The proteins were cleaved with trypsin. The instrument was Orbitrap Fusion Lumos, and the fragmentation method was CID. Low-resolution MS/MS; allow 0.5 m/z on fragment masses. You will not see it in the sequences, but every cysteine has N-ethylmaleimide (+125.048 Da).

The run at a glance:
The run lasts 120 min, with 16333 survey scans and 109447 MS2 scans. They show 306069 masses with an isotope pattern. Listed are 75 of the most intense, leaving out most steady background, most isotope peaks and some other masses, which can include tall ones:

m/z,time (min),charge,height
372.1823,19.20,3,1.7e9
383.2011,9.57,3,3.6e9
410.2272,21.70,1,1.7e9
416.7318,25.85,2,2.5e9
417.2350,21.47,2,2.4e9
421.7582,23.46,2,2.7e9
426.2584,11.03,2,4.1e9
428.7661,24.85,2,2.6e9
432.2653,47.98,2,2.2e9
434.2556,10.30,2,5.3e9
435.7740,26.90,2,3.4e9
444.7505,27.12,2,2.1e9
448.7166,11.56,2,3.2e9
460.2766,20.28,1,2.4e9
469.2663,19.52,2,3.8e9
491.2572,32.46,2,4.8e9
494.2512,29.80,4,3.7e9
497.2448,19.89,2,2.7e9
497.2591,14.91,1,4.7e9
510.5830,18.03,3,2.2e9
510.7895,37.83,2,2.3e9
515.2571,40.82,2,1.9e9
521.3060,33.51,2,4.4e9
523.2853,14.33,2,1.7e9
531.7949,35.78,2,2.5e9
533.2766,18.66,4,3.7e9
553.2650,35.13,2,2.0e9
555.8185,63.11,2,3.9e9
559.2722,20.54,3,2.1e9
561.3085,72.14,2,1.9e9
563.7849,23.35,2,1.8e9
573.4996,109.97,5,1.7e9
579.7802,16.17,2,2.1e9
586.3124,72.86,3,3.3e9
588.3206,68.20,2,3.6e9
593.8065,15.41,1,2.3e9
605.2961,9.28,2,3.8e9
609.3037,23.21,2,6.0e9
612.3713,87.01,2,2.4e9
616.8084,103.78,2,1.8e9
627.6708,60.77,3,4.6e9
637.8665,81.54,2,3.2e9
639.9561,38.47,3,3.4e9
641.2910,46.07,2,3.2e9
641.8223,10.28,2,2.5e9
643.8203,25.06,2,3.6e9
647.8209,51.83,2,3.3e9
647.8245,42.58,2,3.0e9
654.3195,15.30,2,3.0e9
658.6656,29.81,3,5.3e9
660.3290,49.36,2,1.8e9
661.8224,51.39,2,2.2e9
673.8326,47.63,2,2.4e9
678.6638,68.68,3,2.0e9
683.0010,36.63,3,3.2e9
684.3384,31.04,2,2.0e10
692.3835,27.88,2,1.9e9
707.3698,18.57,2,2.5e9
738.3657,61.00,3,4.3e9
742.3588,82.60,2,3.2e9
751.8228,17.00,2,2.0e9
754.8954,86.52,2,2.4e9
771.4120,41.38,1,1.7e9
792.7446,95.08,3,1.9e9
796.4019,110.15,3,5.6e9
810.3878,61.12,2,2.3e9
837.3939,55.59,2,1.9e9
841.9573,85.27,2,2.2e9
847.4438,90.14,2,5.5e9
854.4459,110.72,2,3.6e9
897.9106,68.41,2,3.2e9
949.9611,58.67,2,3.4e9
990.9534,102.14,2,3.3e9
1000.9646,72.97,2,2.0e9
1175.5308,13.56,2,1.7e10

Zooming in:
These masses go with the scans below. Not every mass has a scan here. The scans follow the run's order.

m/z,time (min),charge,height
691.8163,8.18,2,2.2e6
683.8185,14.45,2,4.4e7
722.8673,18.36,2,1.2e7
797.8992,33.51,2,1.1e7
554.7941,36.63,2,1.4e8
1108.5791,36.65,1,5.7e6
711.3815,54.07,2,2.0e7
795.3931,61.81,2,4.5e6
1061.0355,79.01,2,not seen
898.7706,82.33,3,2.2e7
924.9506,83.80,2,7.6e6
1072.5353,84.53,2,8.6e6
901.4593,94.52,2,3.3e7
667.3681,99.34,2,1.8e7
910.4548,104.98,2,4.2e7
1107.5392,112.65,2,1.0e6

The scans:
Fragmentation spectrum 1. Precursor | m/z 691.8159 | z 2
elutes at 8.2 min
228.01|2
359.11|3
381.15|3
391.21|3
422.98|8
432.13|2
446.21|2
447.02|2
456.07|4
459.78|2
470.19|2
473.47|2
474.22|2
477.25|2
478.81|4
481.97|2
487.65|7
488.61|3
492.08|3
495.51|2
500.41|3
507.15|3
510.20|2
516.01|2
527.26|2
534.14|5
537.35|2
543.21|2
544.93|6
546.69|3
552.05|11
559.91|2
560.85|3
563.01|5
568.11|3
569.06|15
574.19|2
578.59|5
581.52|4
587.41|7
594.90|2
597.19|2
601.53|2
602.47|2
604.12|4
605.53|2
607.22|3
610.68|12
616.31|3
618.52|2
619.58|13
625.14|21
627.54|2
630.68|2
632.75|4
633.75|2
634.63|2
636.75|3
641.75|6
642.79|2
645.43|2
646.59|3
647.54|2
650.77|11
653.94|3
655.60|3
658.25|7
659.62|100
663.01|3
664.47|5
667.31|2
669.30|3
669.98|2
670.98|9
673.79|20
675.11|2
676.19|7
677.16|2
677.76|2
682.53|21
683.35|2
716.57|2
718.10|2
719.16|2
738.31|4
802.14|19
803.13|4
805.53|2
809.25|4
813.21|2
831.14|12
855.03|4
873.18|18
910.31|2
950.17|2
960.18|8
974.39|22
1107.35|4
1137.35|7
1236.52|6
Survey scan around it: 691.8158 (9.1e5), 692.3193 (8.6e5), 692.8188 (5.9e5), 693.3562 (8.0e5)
Interpreted peaks:
422.98 y3 +M(ox)EK
552.05 y4 +E
802.14 y6 +LH
873.18 y7 +A
974.39 y8 +T
1137.35 y9 +Y
569.06 y9++
619.58 y10++ +T
510.20 b5
831.14 b8 +ALH
960.18 b9 +E
1107.35 b10 +M(ox)
1236.52 b11 +E
534.14 y4-H2O
670.98 y5-H2O
610.68 y10-H2O++
228.01 b3-H2O
492.08 b5-H2O
563.01 b6-H2O
676.19 b7-H2O
682.53 precursor-H2O++
677.16 b7-H2O 13C
803.13 y6 13C
Top hit: GSTYTALHEM(ox)EK (confidence 0.99)

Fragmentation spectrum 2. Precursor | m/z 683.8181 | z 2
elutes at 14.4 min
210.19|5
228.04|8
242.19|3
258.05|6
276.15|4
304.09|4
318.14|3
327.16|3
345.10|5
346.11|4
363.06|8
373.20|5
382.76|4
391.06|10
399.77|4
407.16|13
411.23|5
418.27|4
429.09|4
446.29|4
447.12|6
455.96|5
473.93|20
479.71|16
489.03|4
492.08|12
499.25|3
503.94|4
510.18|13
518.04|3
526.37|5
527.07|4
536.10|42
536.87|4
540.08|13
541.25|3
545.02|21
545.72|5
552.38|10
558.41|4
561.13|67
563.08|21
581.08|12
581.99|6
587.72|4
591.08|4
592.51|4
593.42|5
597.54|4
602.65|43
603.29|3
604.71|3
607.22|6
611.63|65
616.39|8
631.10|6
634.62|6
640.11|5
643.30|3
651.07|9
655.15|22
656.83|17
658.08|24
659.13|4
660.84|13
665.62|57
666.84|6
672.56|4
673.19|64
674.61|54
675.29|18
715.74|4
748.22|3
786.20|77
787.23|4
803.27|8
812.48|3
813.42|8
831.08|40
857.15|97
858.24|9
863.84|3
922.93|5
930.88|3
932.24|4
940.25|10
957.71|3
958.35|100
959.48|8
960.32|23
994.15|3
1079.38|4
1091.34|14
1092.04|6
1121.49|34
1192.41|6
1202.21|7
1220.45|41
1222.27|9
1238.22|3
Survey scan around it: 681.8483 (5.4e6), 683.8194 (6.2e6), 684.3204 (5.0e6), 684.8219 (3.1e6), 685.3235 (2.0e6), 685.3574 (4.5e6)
Compared with scan 1, the neutral mass is about 16.00 Da lighter. Shared peaks include that scan's b5 and b9. Moved by the same mass: scan 1's b10 to 1091.34, b11 to 1220.45, y3 to 407.16, y4 to 536.10, y6 to 786.20.
Interpreted peaks:
276.15 y2 +EK
407.16 y3 +M
536.10 y4 +E
673.19 y5 +H
786.20 y6 +L
857.15 y7 +A
429.09 y7++
958.35 y8 +T
479.71 y8++
1121.49 y9 +Y
561.13 y9++
611.63 y10++ +T
510.18 b5
581.08 b6 +A
960.32 b9 +LHE
1091.34 b10 +M
1220.45 b11 +E
258.05 y2-H2O
940.25 y8-H2O
552.38 y9-H2O++
228.04 b3-H2O
391.06 b4-H2O
492.08 b5-H2O
563.08 b6-H2O
803.27 a8
1192.41 a11
655.15 y5-H2O or y11++
674.61 precursor-H2O++
581.99 b6 13C
787.23 y6 13C
858.24 y7 13C
959.48 y8 13C
Top hit: GSTYTALHEMEK (confidence 0.99)

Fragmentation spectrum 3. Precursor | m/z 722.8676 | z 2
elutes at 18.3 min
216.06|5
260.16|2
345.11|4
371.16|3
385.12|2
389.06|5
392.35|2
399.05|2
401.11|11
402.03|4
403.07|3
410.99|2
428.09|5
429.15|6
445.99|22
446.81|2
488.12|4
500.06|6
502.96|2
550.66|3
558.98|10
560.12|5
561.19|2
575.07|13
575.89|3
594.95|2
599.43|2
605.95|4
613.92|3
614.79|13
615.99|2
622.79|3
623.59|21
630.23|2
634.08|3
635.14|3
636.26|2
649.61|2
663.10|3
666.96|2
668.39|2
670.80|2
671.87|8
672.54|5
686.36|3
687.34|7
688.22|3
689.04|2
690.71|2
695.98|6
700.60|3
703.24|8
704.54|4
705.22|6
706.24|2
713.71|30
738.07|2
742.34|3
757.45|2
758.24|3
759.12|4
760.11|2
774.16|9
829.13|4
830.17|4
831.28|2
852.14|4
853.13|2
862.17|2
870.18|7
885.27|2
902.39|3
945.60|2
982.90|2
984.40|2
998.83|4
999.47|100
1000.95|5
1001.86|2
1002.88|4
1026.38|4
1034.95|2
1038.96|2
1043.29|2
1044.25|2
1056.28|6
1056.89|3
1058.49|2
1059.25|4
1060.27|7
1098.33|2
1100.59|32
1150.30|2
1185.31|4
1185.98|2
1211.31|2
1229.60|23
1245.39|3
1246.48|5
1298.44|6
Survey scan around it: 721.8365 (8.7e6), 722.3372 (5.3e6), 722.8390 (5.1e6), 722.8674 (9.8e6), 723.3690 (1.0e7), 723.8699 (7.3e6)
Interpreted peaks:
260.16 y2 +LK
389.06 y3 +E
488.12 y4 +V
575.07 y5 +S
703.24 y6 +Q
774.16 y7 +A
902.39 y8 +Q
999.47 y9 +P
1100.59 y10 +T
1229.60 y11 +E
216.06 b2 +SQ
345.11 b3 +E
445.99 b4 +T
742.34 b7 +PQA
870.18 b8 +Q
1056.28 b10 +SV
1185.31 b11 +E
1298.44 b12 +L
428.09 b4-H2O
852.14 b8-H2O
713.71 precursor-H2O++
446.81 b4 13C
575.89 y5 13C
Top hit: SQETPQAQSVELK (confidence 0.99)

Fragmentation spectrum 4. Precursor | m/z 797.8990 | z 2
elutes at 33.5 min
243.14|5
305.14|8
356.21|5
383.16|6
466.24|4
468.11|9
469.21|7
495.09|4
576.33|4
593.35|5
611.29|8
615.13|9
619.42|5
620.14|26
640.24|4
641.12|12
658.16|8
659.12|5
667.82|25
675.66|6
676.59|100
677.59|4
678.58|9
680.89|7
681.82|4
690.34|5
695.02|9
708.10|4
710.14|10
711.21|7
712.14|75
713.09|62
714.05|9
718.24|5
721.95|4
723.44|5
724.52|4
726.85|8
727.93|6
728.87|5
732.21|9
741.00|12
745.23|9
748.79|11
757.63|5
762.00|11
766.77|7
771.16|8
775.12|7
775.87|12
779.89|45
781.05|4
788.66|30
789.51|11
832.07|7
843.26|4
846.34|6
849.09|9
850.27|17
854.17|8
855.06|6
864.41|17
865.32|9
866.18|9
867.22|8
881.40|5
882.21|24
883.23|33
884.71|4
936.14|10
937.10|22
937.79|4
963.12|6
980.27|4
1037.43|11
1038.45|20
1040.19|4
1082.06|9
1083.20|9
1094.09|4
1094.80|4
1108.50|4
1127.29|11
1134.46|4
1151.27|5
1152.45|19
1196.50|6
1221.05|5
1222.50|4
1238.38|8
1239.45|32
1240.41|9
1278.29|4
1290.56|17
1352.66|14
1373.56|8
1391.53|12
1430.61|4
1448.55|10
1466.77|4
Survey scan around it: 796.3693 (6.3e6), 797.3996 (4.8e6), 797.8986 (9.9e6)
Interpreted peaks:
305.14 y3 +TGK
468.11 y4 +Y
615.13 y5 +F
712.14 y6 +P
849.09 y7 +H
936.14 y8 +S
1037.43 y9 +T
1151.27 y10 +N
576.33 y10++
1238.38 y11 +S
676.59 y12++ +I
741.00 y13++ +E
243.14 b2 +LE
356.21 b3 +I
658.16 b6 +SNT
745.23 b7 +S
882.21 b8 +H
1134.46 y10-NH3
640.24 b6-H2O
641.12 b6-NH3
1108.50 b10-H2O
1373.56 b12-NH3
1430.61 b13-NH3
788.66 precursor-H2O++
Top hit: LEISNTSHPFYTGK with an M+1 precursor (confidence 0.40); alternatively IEISNTSHPFYTGK with an M+1 precursor (confidence 0.40); alternatively LEISN(deam)TSHPFYTGK (confidence 0.15)

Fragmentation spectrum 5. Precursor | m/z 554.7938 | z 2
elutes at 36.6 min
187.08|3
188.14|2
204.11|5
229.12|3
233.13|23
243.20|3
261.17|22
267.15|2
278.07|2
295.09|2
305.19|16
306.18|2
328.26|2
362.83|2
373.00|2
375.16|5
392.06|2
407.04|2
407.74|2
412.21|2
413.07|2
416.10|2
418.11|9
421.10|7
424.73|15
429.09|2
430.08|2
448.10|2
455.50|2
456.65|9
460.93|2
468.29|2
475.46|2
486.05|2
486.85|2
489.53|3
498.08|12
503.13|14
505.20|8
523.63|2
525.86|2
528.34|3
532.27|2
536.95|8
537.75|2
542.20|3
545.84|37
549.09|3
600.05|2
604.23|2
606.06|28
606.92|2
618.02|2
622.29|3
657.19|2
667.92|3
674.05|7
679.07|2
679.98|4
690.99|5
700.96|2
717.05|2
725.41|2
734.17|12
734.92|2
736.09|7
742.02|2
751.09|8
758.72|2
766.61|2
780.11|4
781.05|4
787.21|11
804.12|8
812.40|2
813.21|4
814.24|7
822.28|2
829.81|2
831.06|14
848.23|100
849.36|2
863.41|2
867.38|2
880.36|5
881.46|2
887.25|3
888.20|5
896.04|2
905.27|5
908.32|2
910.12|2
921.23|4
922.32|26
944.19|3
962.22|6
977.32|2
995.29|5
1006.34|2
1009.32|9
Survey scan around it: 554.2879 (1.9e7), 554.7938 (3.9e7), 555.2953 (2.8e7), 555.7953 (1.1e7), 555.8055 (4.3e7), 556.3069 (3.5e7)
Interpreted peaks:
204.11 y2 +GK
305.19 y3 +T
418.11 y4 +I
549.09 y5 +M
606.06 y6 +G
734.17 y7 +Q
848.23 y8 +N
424.73 y8++
995.29 y9 +F
498.08 y9++
261.17 b2 +LF
375.16 b3 +N
503.13 b4 +Q
804.12 b7 +GMI
905.27 b8 +T
962.22 b9 +G
977.32 y9-H2O
542.20 b5-H2O
674.05 b6-NH3
787.21 b7-NH3
887.25 b8-H2O
888.20 b8-NH3
944.19 b9-H2O
233.13 a2
545.84 precursor-H2O++
606.92 y6 13C
849.36 y8 13C
Top hit: LFNQGMITGK (confidence 0.99)

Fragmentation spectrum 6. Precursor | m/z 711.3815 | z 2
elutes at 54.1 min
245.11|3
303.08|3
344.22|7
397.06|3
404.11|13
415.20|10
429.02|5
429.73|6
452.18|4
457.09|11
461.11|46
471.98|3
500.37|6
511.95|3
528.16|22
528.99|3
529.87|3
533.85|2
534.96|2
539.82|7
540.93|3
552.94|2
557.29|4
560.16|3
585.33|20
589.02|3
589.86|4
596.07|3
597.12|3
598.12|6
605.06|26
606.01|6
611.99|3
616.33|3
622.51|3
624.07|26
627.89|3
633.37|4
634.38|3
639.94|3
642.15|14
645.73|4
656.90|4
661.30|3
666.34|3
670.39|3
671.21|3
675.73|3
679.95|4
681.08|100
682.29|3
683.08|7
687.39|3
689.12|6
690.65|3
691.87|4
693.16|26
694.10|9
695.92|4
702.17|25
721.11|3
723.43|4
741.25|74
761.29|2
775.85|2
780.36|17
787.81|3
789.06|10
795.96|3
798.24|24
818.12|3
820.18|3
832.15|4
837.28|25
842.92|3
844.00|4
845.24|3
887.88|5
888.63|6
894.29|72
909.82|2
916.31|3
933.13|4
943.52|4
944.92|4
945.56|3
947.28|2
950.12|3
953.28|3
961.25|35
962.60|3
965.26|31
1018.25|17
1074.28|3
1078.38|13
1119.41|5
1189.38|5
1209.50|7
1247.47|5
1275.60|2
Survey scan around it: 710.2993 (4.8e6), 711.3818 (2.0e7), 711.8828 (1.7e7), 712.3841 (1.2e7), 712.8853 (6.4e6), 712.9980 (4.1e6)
Interpreted peaks:
303.08 y2 +QR
404.11 y3 +T
461.11 y4 +G
624.07 y5 +Y
681.08 y6 +G
837.28 y8 +GV
894.29 y9 +G
965.26 y10 +A
1078.38 y11 +L
1209.50 y12 +M
605.06 y12++
457.09 b4
528.16 b5 +A
585.33 b6 +G
642.15 b7 +G
741.25 b8 +V
798.24 b9 +G
961.25 b10 +Y
1018.25 b11 +G
1119.41 b12 +T
1247.47 b13 +Q
820.18 y8-NH3
947.28 y10-H2O
429.02 a4
780.36 y7 or b9-H2O
702.17 precursor-H2O++
528.99 b5 13C
Top hit: VIMLAGGVGYGTQR (confidence 0.99)

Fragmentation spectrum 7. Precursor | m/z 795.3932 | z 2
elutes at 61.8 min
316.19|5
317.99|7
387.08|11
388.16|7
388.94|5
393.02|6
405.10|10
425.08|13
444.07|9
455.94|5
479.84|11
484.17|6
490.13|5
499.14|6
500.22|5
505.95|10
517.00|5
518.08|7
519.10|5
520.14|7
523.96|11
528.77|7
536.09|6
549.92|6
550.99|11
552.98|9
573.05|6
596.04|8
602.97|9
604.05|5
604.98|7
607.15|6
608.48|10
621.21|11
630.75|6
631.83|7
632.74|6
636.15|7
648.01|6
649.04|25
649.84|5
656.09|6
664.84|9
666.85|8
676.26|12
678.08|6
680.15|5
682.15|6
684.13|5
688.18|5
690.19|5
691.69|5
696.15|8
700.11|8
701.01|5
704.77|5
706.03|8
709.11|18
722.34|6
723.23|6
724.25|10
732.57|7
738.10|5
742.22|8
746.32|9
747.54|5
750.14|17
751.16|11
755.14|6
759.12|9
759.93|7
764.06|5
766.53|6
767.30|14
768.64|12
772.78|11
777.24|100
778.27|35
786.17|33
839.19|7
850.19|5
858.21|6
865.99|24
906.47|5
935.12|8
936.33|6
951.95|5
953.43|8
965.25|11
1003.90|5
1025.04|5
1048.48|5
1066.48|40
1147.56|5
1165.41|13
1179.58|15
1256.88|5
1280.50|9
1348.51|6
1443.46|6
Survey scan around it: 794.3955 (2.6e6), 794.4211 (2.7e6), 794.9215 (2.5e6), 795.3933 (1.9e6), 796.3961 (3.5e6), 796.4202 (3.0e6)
Interpreted peaks:
425.08 y3 +YDK
965.25 y8
1066.48 y9 +T
1179.58 y10 +L
1280.50 y11 +T
709.11 y12++ +H
724.25 b7
839.19 b8 +D
953.43 b9 +N
1165.41 b11 +LV
664.84 b12++ +Y
1443.46 b13 +D
393.02 b4-H2O
607.15 b6-H2O
1147.56 b11-H2O
505.95 b5-H2O or y4-H2O
523.96 b5 or y4
786.17 precursor-H2O++
Top hit: GDHTLTVDNLVYDK (confidence 0.99)

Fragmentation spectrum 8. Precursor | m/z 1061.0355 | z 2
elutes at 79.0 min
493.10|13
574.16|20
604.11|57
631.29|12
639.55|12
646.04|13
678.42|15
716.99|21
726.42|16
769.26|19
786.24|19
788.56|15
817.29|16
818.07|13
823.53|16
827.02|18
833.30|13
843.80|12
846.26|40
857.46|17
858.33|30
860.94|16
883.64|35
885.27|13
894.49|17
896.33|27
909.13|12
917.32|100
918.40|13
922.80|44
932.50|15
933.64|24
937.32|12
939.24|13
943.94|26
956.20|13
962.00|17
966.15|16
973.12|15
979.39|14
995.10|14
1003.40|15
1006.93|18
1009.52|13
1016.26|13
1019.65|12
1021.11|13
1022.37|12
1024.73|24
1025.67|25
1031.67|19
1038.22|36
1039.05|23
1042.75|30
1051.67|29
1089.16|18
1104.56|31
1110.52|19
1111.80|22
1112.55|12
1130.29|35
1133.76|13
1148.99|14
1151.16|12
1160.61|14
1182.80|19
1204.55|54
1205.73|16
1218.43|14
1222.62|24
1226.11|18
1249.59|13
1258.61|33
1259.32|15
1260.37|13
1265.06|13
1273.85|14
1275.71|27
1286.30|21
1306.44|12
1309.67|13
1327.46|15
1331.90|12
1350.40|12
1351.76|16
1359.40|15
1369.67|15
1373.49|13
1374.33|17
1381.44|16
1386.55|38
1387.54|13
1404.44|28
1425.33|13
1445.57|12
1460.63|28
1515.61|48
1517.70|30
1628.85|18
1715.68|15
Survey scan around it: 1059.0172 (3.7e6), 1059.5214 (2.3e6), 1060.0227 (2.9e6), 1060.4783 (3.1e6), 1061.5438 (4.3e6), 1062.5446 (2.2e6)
Interpreted peaks:
604.11 y5
846.26 y7 +EI
917.32 y8 +A
1016.26 y9 +V
1130.29 y10 +N
1258.61 y11 +Q
1386.55 y12 +Q
1515.61 y13 +E
1628.85 y14 +L
1715.68 y15 +S
858.33 y15++
922.80 y16++ +E
979.39 y17++ +L
493.10 b4
1204.55 b10
1404.44 b12 +AE
1517.70 b13 +I
918.40 y8 13C
1205.73 b10 13C
1387.54 y12 13C
Top hit: YLESLEQQNVAEINETIK (confidence 0.99)

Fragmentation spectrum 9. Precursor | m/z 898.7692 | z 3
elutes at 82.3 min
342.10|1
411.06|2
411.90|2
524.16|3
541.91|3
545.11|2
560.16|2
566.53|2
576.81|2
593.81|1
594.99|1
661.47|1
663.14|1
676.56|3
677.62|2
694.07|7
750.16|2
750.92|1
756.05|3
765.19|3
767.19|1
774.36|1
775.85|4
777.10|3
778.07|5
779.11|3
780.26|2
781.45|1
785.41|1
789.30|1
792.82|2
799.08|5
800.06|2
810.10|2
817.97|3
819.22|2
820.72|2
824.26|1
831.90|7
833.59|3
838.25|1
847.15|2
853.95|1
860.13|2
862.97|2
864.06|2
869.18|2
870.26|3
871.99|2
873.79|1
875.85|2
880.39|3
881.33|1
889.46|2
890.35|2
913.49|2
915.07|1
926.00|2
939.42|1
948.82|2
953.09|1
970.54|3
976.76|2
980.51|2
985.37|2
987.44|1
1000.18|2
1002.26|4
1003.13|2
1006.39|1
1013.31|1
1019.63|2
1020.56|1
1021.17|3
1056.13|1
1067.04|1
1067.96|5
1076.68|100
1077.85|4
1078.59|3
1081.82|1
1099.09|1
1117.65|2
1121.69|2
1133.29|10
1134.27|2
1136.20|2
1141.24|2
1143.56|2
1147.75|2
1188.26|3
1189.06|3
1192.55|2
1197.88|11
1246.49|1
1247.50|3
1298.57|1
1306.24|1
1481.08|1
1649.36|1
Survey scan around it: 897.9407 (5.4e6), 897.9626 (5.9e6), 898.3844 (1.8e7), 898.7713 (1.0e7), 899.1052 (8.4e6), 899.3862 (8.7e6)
Interpreted peaks:
799.08 y7
1076.68 y19++
1133.29 y20++ +I
1197.88 y21++ +E
541.91 b5
694.07 b12++
775.85 b13++ +Y
800.06 y7 13C
Top hit: EAVEIPIEMHTHYTSGVGSMTYLK with an M+1 precursor (confidence 0.99)

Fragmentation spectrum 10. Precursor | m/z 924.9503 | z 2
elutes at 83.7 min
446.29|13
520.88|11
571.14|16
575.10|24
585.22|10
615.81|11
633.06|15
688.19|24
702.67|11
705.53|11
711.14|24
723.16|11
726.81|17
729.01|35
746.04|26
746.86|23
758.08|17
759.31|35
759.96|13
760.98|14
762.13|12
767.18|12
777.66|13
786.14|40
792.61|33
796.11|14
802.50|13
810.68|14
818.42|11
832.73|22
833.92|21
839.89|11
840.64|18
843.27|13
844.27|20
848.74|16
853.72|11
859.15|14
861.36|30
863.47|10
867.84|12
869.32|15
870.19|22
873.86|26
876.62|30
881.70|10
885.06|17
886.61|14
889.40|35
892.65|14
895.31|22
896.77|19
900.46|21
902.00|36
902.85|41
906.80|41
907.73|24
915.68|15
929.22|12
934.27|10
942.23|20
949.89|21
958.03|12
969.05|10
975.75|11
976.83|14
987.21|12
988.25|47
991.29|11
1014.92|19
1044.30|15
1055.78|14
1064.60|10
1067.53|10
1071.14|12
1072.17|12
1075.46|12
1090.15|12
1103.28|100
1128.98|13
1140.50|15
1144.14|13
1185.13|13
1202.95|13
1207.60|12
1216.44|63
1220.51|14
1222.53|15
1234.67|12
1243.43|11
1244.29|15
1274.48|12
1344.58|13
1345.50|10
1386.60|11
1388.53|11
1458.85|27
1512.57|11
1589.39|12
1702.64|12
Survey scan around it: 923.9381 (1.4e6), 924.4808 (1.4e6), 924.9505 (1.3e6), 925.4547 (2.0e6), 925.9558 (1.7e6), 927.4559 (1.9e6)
Interpreted peaks:
446.29 y4
575.10 y5 +E
688.19 y6 +L
759.31 y7 +A
988.25 y9 +ND
1103.28 y10 +D
1216.44 y11 +I
1344.58 y12 +Q
786.14 y14++ +LN
633.06 b5
746.04 b6 +I
861.36 b7 +D
1090.15 b9 +ND
1274.48 b11 +AL
1589.39 b14 +EDA
1702.64 b15 +I
844.27 b7-NH3
843.27 b7-H2O or y15++
915.68 precursor-H2O++
1345.50 y12 13C
Top hit: YNLNQIDNDALEDAIK (confidence 0.99)

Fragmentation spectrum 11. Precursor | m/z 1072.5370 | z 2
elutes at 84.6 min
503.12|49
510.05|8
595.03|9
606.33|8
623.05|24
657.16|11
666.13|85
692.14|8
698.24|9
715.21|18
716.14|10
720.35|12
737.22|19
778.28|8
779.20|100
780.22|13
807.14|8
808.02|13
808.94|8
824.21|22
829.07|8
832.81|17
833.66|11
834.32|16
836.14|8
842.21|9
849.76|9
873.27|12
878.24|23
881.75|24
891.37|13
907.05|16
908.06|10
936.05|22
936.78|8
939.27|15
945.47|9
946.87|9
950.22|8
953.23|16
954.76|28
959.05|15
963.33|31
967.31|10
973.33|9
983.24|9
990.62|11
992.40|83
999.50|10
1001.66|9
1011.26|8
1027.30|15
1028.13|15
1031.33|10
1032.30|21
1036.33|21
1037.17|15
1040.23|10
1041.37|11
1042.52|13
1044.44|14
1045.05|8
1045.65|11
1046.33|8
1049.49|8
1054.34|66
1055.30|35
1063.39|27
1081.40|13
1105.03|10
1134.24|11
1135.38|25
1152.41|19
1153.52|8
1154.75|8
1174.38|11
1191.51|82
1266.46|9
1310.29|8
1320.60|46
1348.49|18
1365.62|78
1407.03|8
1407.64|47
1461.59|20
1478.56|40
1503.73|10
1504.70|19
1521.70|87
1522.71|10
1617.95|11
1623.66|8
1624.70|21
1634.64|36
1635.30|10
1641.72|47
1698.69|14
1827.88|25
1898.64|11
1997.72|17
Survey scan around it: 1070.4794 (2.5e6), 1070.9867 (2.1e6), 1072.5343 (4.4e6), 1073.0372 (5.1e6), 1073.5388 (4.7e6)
Interpreted peaks:
503.12 y5
666.13 y6 +Y
779.20 y7 +L
878.24 y8 +V
992.40 y9 +N
1191.51 y11 +QA
1320.60 y12 +E
1407.64 y13 +S
1521.70 y14 +N
1634.64 y15 +L
881.75 y16++ +Q
963.33 y17++ +Y
510.05 b4
623.05 b5 +L
737.22 b6 +N
824.21 b7 +S
953.23 b8 +E
1081.40 b9 +Q
1152.41 b10 +A
1266.46 b11 +N
1365.62 b12 +V
1478.56 b13 +L
1641.72 b14 +Y
1698.69 b15 +G
1827.88 b16 +E
1898.64 b17 +A
1997.72 b18 +V
1046.33 y10-NH3
807.14 b7-NH3
1134.24 b10-H2O
1135.38 b10-NH3
1348.49 b12-NH3
1461.59 b13-NH3
1623.66 b14-H2O
1624.70 b14-NH3
595.03 a5
780.22 y7 13C
1153.52 b10 13C
1522.71 y14 13C
Top hit: AFYQLNSEQANVLYGEAVK (confidence 0.99)

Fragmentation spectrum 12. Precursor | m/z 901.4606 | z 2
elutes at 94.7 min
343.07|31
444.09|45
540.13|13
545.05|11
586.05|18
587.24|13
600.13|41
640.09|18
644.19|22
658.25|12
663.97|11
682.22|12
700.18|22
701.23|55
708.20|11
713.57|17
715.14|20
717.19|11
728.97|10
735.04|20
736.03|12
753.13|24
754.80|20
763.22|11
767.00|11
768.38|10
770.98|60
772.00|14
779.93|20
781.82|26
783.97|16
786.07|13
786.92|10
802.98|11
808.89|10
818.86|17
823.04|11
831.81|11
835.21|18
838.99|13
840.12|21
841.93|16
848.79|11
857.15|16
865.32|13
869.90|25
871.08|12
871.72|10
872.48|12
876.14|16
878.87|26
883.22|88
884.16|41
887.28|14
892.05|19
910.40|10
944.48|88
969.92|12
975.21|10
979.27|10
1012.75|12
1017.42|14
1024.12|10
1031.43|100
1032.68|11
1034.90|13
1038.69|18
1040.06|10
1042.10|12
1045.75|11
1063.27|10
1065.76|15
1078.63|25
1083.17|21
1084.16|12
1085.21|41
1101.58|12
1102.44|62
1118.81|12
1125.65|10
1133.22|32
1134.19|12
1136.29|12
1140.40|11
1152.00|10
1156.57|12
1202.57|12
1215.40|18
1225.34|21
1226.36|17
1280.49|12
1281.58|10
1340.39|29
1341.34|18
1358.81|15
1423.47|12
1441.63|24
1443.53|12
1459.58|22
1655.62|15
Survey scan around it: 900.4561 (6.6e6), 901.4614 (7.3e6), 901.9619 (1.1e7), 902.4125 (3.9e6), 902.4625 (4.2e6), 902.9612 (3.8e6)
Interpreted peaks:
343.07 y3 +PVK
444.09 y4 +T
644.19 y6 +SI
701.23 y7 +G
887.28 y8 +W
944.48 y9 +G
1031.43 y10 +S
1102.44 y11 +A
1215.40 y12 +L
1443.53 y13 +C
700.18 b6
1459.58 b14
1655.62 b16 +PV
682.22 b6-H2O
753.13 b7-H2O
1140.40 b11-H2O
1340.39 b13-H2O
1441.63 b14-H2O
1341.34 b13-H2O 13C
Top hit: LGSTCLASGWGSITPVK (confidence 0.99)

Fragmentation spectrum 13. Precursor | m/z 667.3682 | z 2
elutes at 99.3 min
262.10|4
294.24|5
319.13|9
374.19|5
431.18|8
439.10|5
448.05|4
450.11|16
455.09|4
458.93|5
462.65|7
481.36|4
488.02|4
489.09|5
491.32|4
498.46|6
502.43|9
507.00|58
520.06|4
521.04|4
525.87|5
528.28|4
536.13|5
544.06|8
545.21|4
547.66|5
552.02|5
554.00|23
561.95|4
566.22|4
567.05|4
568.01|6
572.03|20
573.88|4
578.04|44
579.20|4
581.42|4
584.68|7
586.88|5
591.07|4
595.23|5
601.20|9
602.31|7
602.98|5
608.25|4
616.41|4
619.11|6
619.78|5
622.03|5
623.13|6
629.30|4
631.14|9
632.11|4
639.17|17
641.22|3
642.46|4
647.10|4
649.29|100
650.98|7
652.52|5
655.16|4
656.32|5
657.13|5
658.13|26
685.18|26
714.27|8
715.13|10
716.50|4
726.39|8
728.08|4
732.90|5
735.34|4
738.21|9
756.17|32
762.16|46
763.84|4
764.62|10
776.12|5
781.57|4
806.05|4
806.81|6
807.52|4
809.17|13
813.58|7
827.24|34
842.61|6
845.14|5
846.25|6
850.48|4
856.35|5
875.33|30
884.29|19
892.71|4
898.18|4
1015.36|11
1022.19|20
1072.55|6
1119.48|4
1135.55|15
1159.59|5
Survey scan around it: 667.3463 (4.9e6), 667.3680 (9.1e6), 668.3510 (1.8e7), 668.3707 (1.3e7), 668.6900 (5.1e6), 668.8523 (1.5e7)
Interpreted peaks:
319.13 y3 +GSR
450.11 y4 +M
507.00 y5 +G
578.04 y6 +A
649.29 y7 +A
762.16 y8 +L
875.33 y9 +L
1022.19 y10 +F
1135.55 y11 +L
458.93 b4
572.03 b5 +L
685.18 b6 +L
756.17 b7 +A
827.24 b8 +A
884.29 b9 +G
1015.36 b10 +M
631.14 y7-H2O
554.00 b5-H2O
738.21 b7-H2O
809.17 b8-H2O
544.06 a5
658.13 precursor-H2O++
579.20 y6 13C
Top hit: PTLFLLAAGMGSR (confidence 0.99)

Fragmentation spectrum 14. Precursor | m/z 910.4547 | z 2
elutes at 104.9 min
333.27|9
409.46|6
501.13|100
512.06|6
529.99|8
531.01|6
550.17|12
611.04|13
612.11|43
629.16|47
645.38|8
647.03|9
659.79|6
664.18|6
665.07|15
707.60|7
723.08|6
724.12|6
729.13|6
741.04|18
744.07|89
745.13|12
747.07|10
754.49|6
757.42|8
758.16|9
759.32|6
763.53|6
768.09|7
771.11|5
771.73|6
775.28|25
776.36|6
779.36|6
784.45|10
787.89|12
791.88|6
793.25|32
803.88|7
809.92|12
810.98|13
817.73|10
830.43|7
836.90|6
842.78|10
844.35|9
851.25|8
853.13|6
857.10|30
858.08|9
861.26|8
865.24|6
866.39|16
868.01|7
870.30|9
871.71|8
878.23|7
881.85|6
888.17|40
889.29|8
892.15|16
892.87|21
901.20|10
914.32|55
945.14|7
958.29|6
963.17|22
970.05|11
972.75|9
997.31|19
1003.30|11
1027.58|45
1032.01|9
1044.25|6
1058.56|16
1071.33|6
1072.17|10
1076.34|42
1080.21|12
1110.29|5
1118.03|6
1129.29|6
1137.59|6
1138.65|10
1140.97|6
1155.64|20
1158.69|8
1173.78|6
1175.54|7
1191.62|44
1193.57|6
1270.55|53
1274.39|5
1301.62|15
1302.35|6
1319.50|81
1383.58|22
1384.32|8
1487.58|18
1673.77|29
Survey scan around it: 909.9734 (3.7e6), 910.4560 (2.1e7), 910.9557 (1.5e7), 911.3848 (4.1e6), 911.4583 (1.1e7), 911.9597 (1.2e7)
Interpreted peaks:
333.27 y2 +WK
501.13 y4 +PA
629.16 y5 +Q
744.07 y6 +D
857.10 y7 +I
914.32 y8 +G
1027.58 y9 +L
1155.64 y10 +Q
1270.55 y11 +D
1383.58 y12 +L
836.90 y15++ +SAM
550.17 b5
665.07 b6 +D
793.25 b7 +Q
963.17 b9 +LG
1076.34 b10 +I
1191.62 b11 +D
1319.50 b12 +Q
1487.58 b14 +PA
1673.77 b15 +W
612.11 y5-NH3
1137.59 y10-H2O
784.45 y14-H2O++
647.03 b6-H2O
775.28 b7-H2O
888.17 b8-H2O
1301.62 b12-H2O
1302.35 b12-NH3
878.23 a8
901.20 precursor-H2O++
745.13 y6 13C
858.08 y7 13C
Top hit: FSAMLDQLGIDQPAWK (confidence 0.99)

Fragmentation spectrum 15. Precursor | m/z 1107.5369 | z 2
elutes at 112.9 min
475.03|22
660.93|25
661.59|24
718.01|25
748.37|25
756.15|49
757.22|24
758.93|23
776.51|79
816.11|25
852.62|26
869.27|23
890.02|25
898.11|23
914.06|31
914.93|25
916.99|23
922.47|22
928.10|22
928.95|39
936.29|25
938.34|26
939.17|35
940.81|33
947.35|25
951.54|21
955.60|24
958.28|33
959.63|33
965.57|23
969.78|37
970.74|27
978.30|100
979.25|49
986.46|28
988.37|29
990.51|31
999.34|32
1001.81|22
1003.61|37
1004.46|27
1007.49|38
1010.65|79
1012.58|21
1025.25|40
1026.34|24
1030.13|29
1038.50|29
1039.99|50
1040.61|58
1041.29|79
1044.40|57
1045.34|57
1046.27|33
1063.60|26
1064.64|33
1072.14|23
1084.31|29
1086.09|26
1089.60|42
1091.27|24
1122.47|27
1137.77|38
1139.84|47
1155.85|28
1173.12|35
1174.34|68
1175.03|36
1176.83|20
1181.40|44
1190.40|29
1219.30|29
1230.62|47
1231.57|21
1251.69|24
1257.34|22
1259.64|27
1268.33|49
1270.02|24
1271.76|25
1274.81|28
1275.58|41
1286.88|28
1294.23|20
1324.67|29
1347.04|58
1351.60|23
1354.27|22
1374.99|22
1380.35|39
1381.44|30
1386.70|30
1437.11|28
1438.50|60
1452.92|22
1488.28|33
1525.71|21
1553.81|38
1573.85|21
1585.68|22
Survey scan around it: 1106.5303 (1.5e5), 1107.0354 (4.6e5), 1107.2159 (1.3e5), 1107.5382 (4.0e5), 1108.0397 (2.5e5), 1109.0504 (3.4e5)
Interpreted peaks:
475.03 y3 +NWR
939.17 y6 +YDW
1040.61 y7 +T
1268.33 y9 +Q(deam)V
1438.50 y11 +GL
1585.68 y12 +F
1072.14 y17++
1174.34 b11
1275.58 b12 +T
1553.81 b14 +YD
1122.47 y8-NH3
748.37 a7
776.51 b7 or y5
Top hit: AVLETDFGLQ(deam)VTYDWNWR (confidence 0.45); alternatively none of these (confidence 0.55)

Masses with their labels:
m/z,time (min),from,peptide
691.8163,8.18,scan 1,GSTYTALHEM(ox)EK
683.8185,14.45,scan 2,GSTYTALHEMEK
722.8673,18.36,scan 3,SQETPQAQSVELK
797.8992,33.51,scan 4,LEISNTSHPFYTGK with an M+1 precursor (I or L uncertain)
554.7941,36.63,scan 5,LFNQGMITGK
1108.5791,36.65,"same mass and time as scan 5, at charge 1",LFNQGMITGK
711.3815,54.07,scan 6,VIMLAGGVGYGTQR
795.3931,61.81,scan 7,GDHTLTVDNLVYDK
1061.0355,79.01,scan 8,YLESLEQQNVAEINETIK
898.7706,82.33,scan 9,EAVEIPIEMHTHYTSGVGSMTYLK with an M+1 precursor
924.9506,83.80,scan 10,YNLNQIDNDALEDAIK
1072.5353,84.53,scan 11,AFYQLNSEQANVLYGEAVK
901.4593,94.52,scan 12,LGSTCLASGWGSITPVK
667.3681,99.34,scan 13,PTLFLLAAGMGSR
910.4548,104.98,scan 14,FSAMLDQLGIDQPAWK
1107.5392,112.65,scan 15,AVLETDFGLQ(deam)VTYDWNWR (only a guess)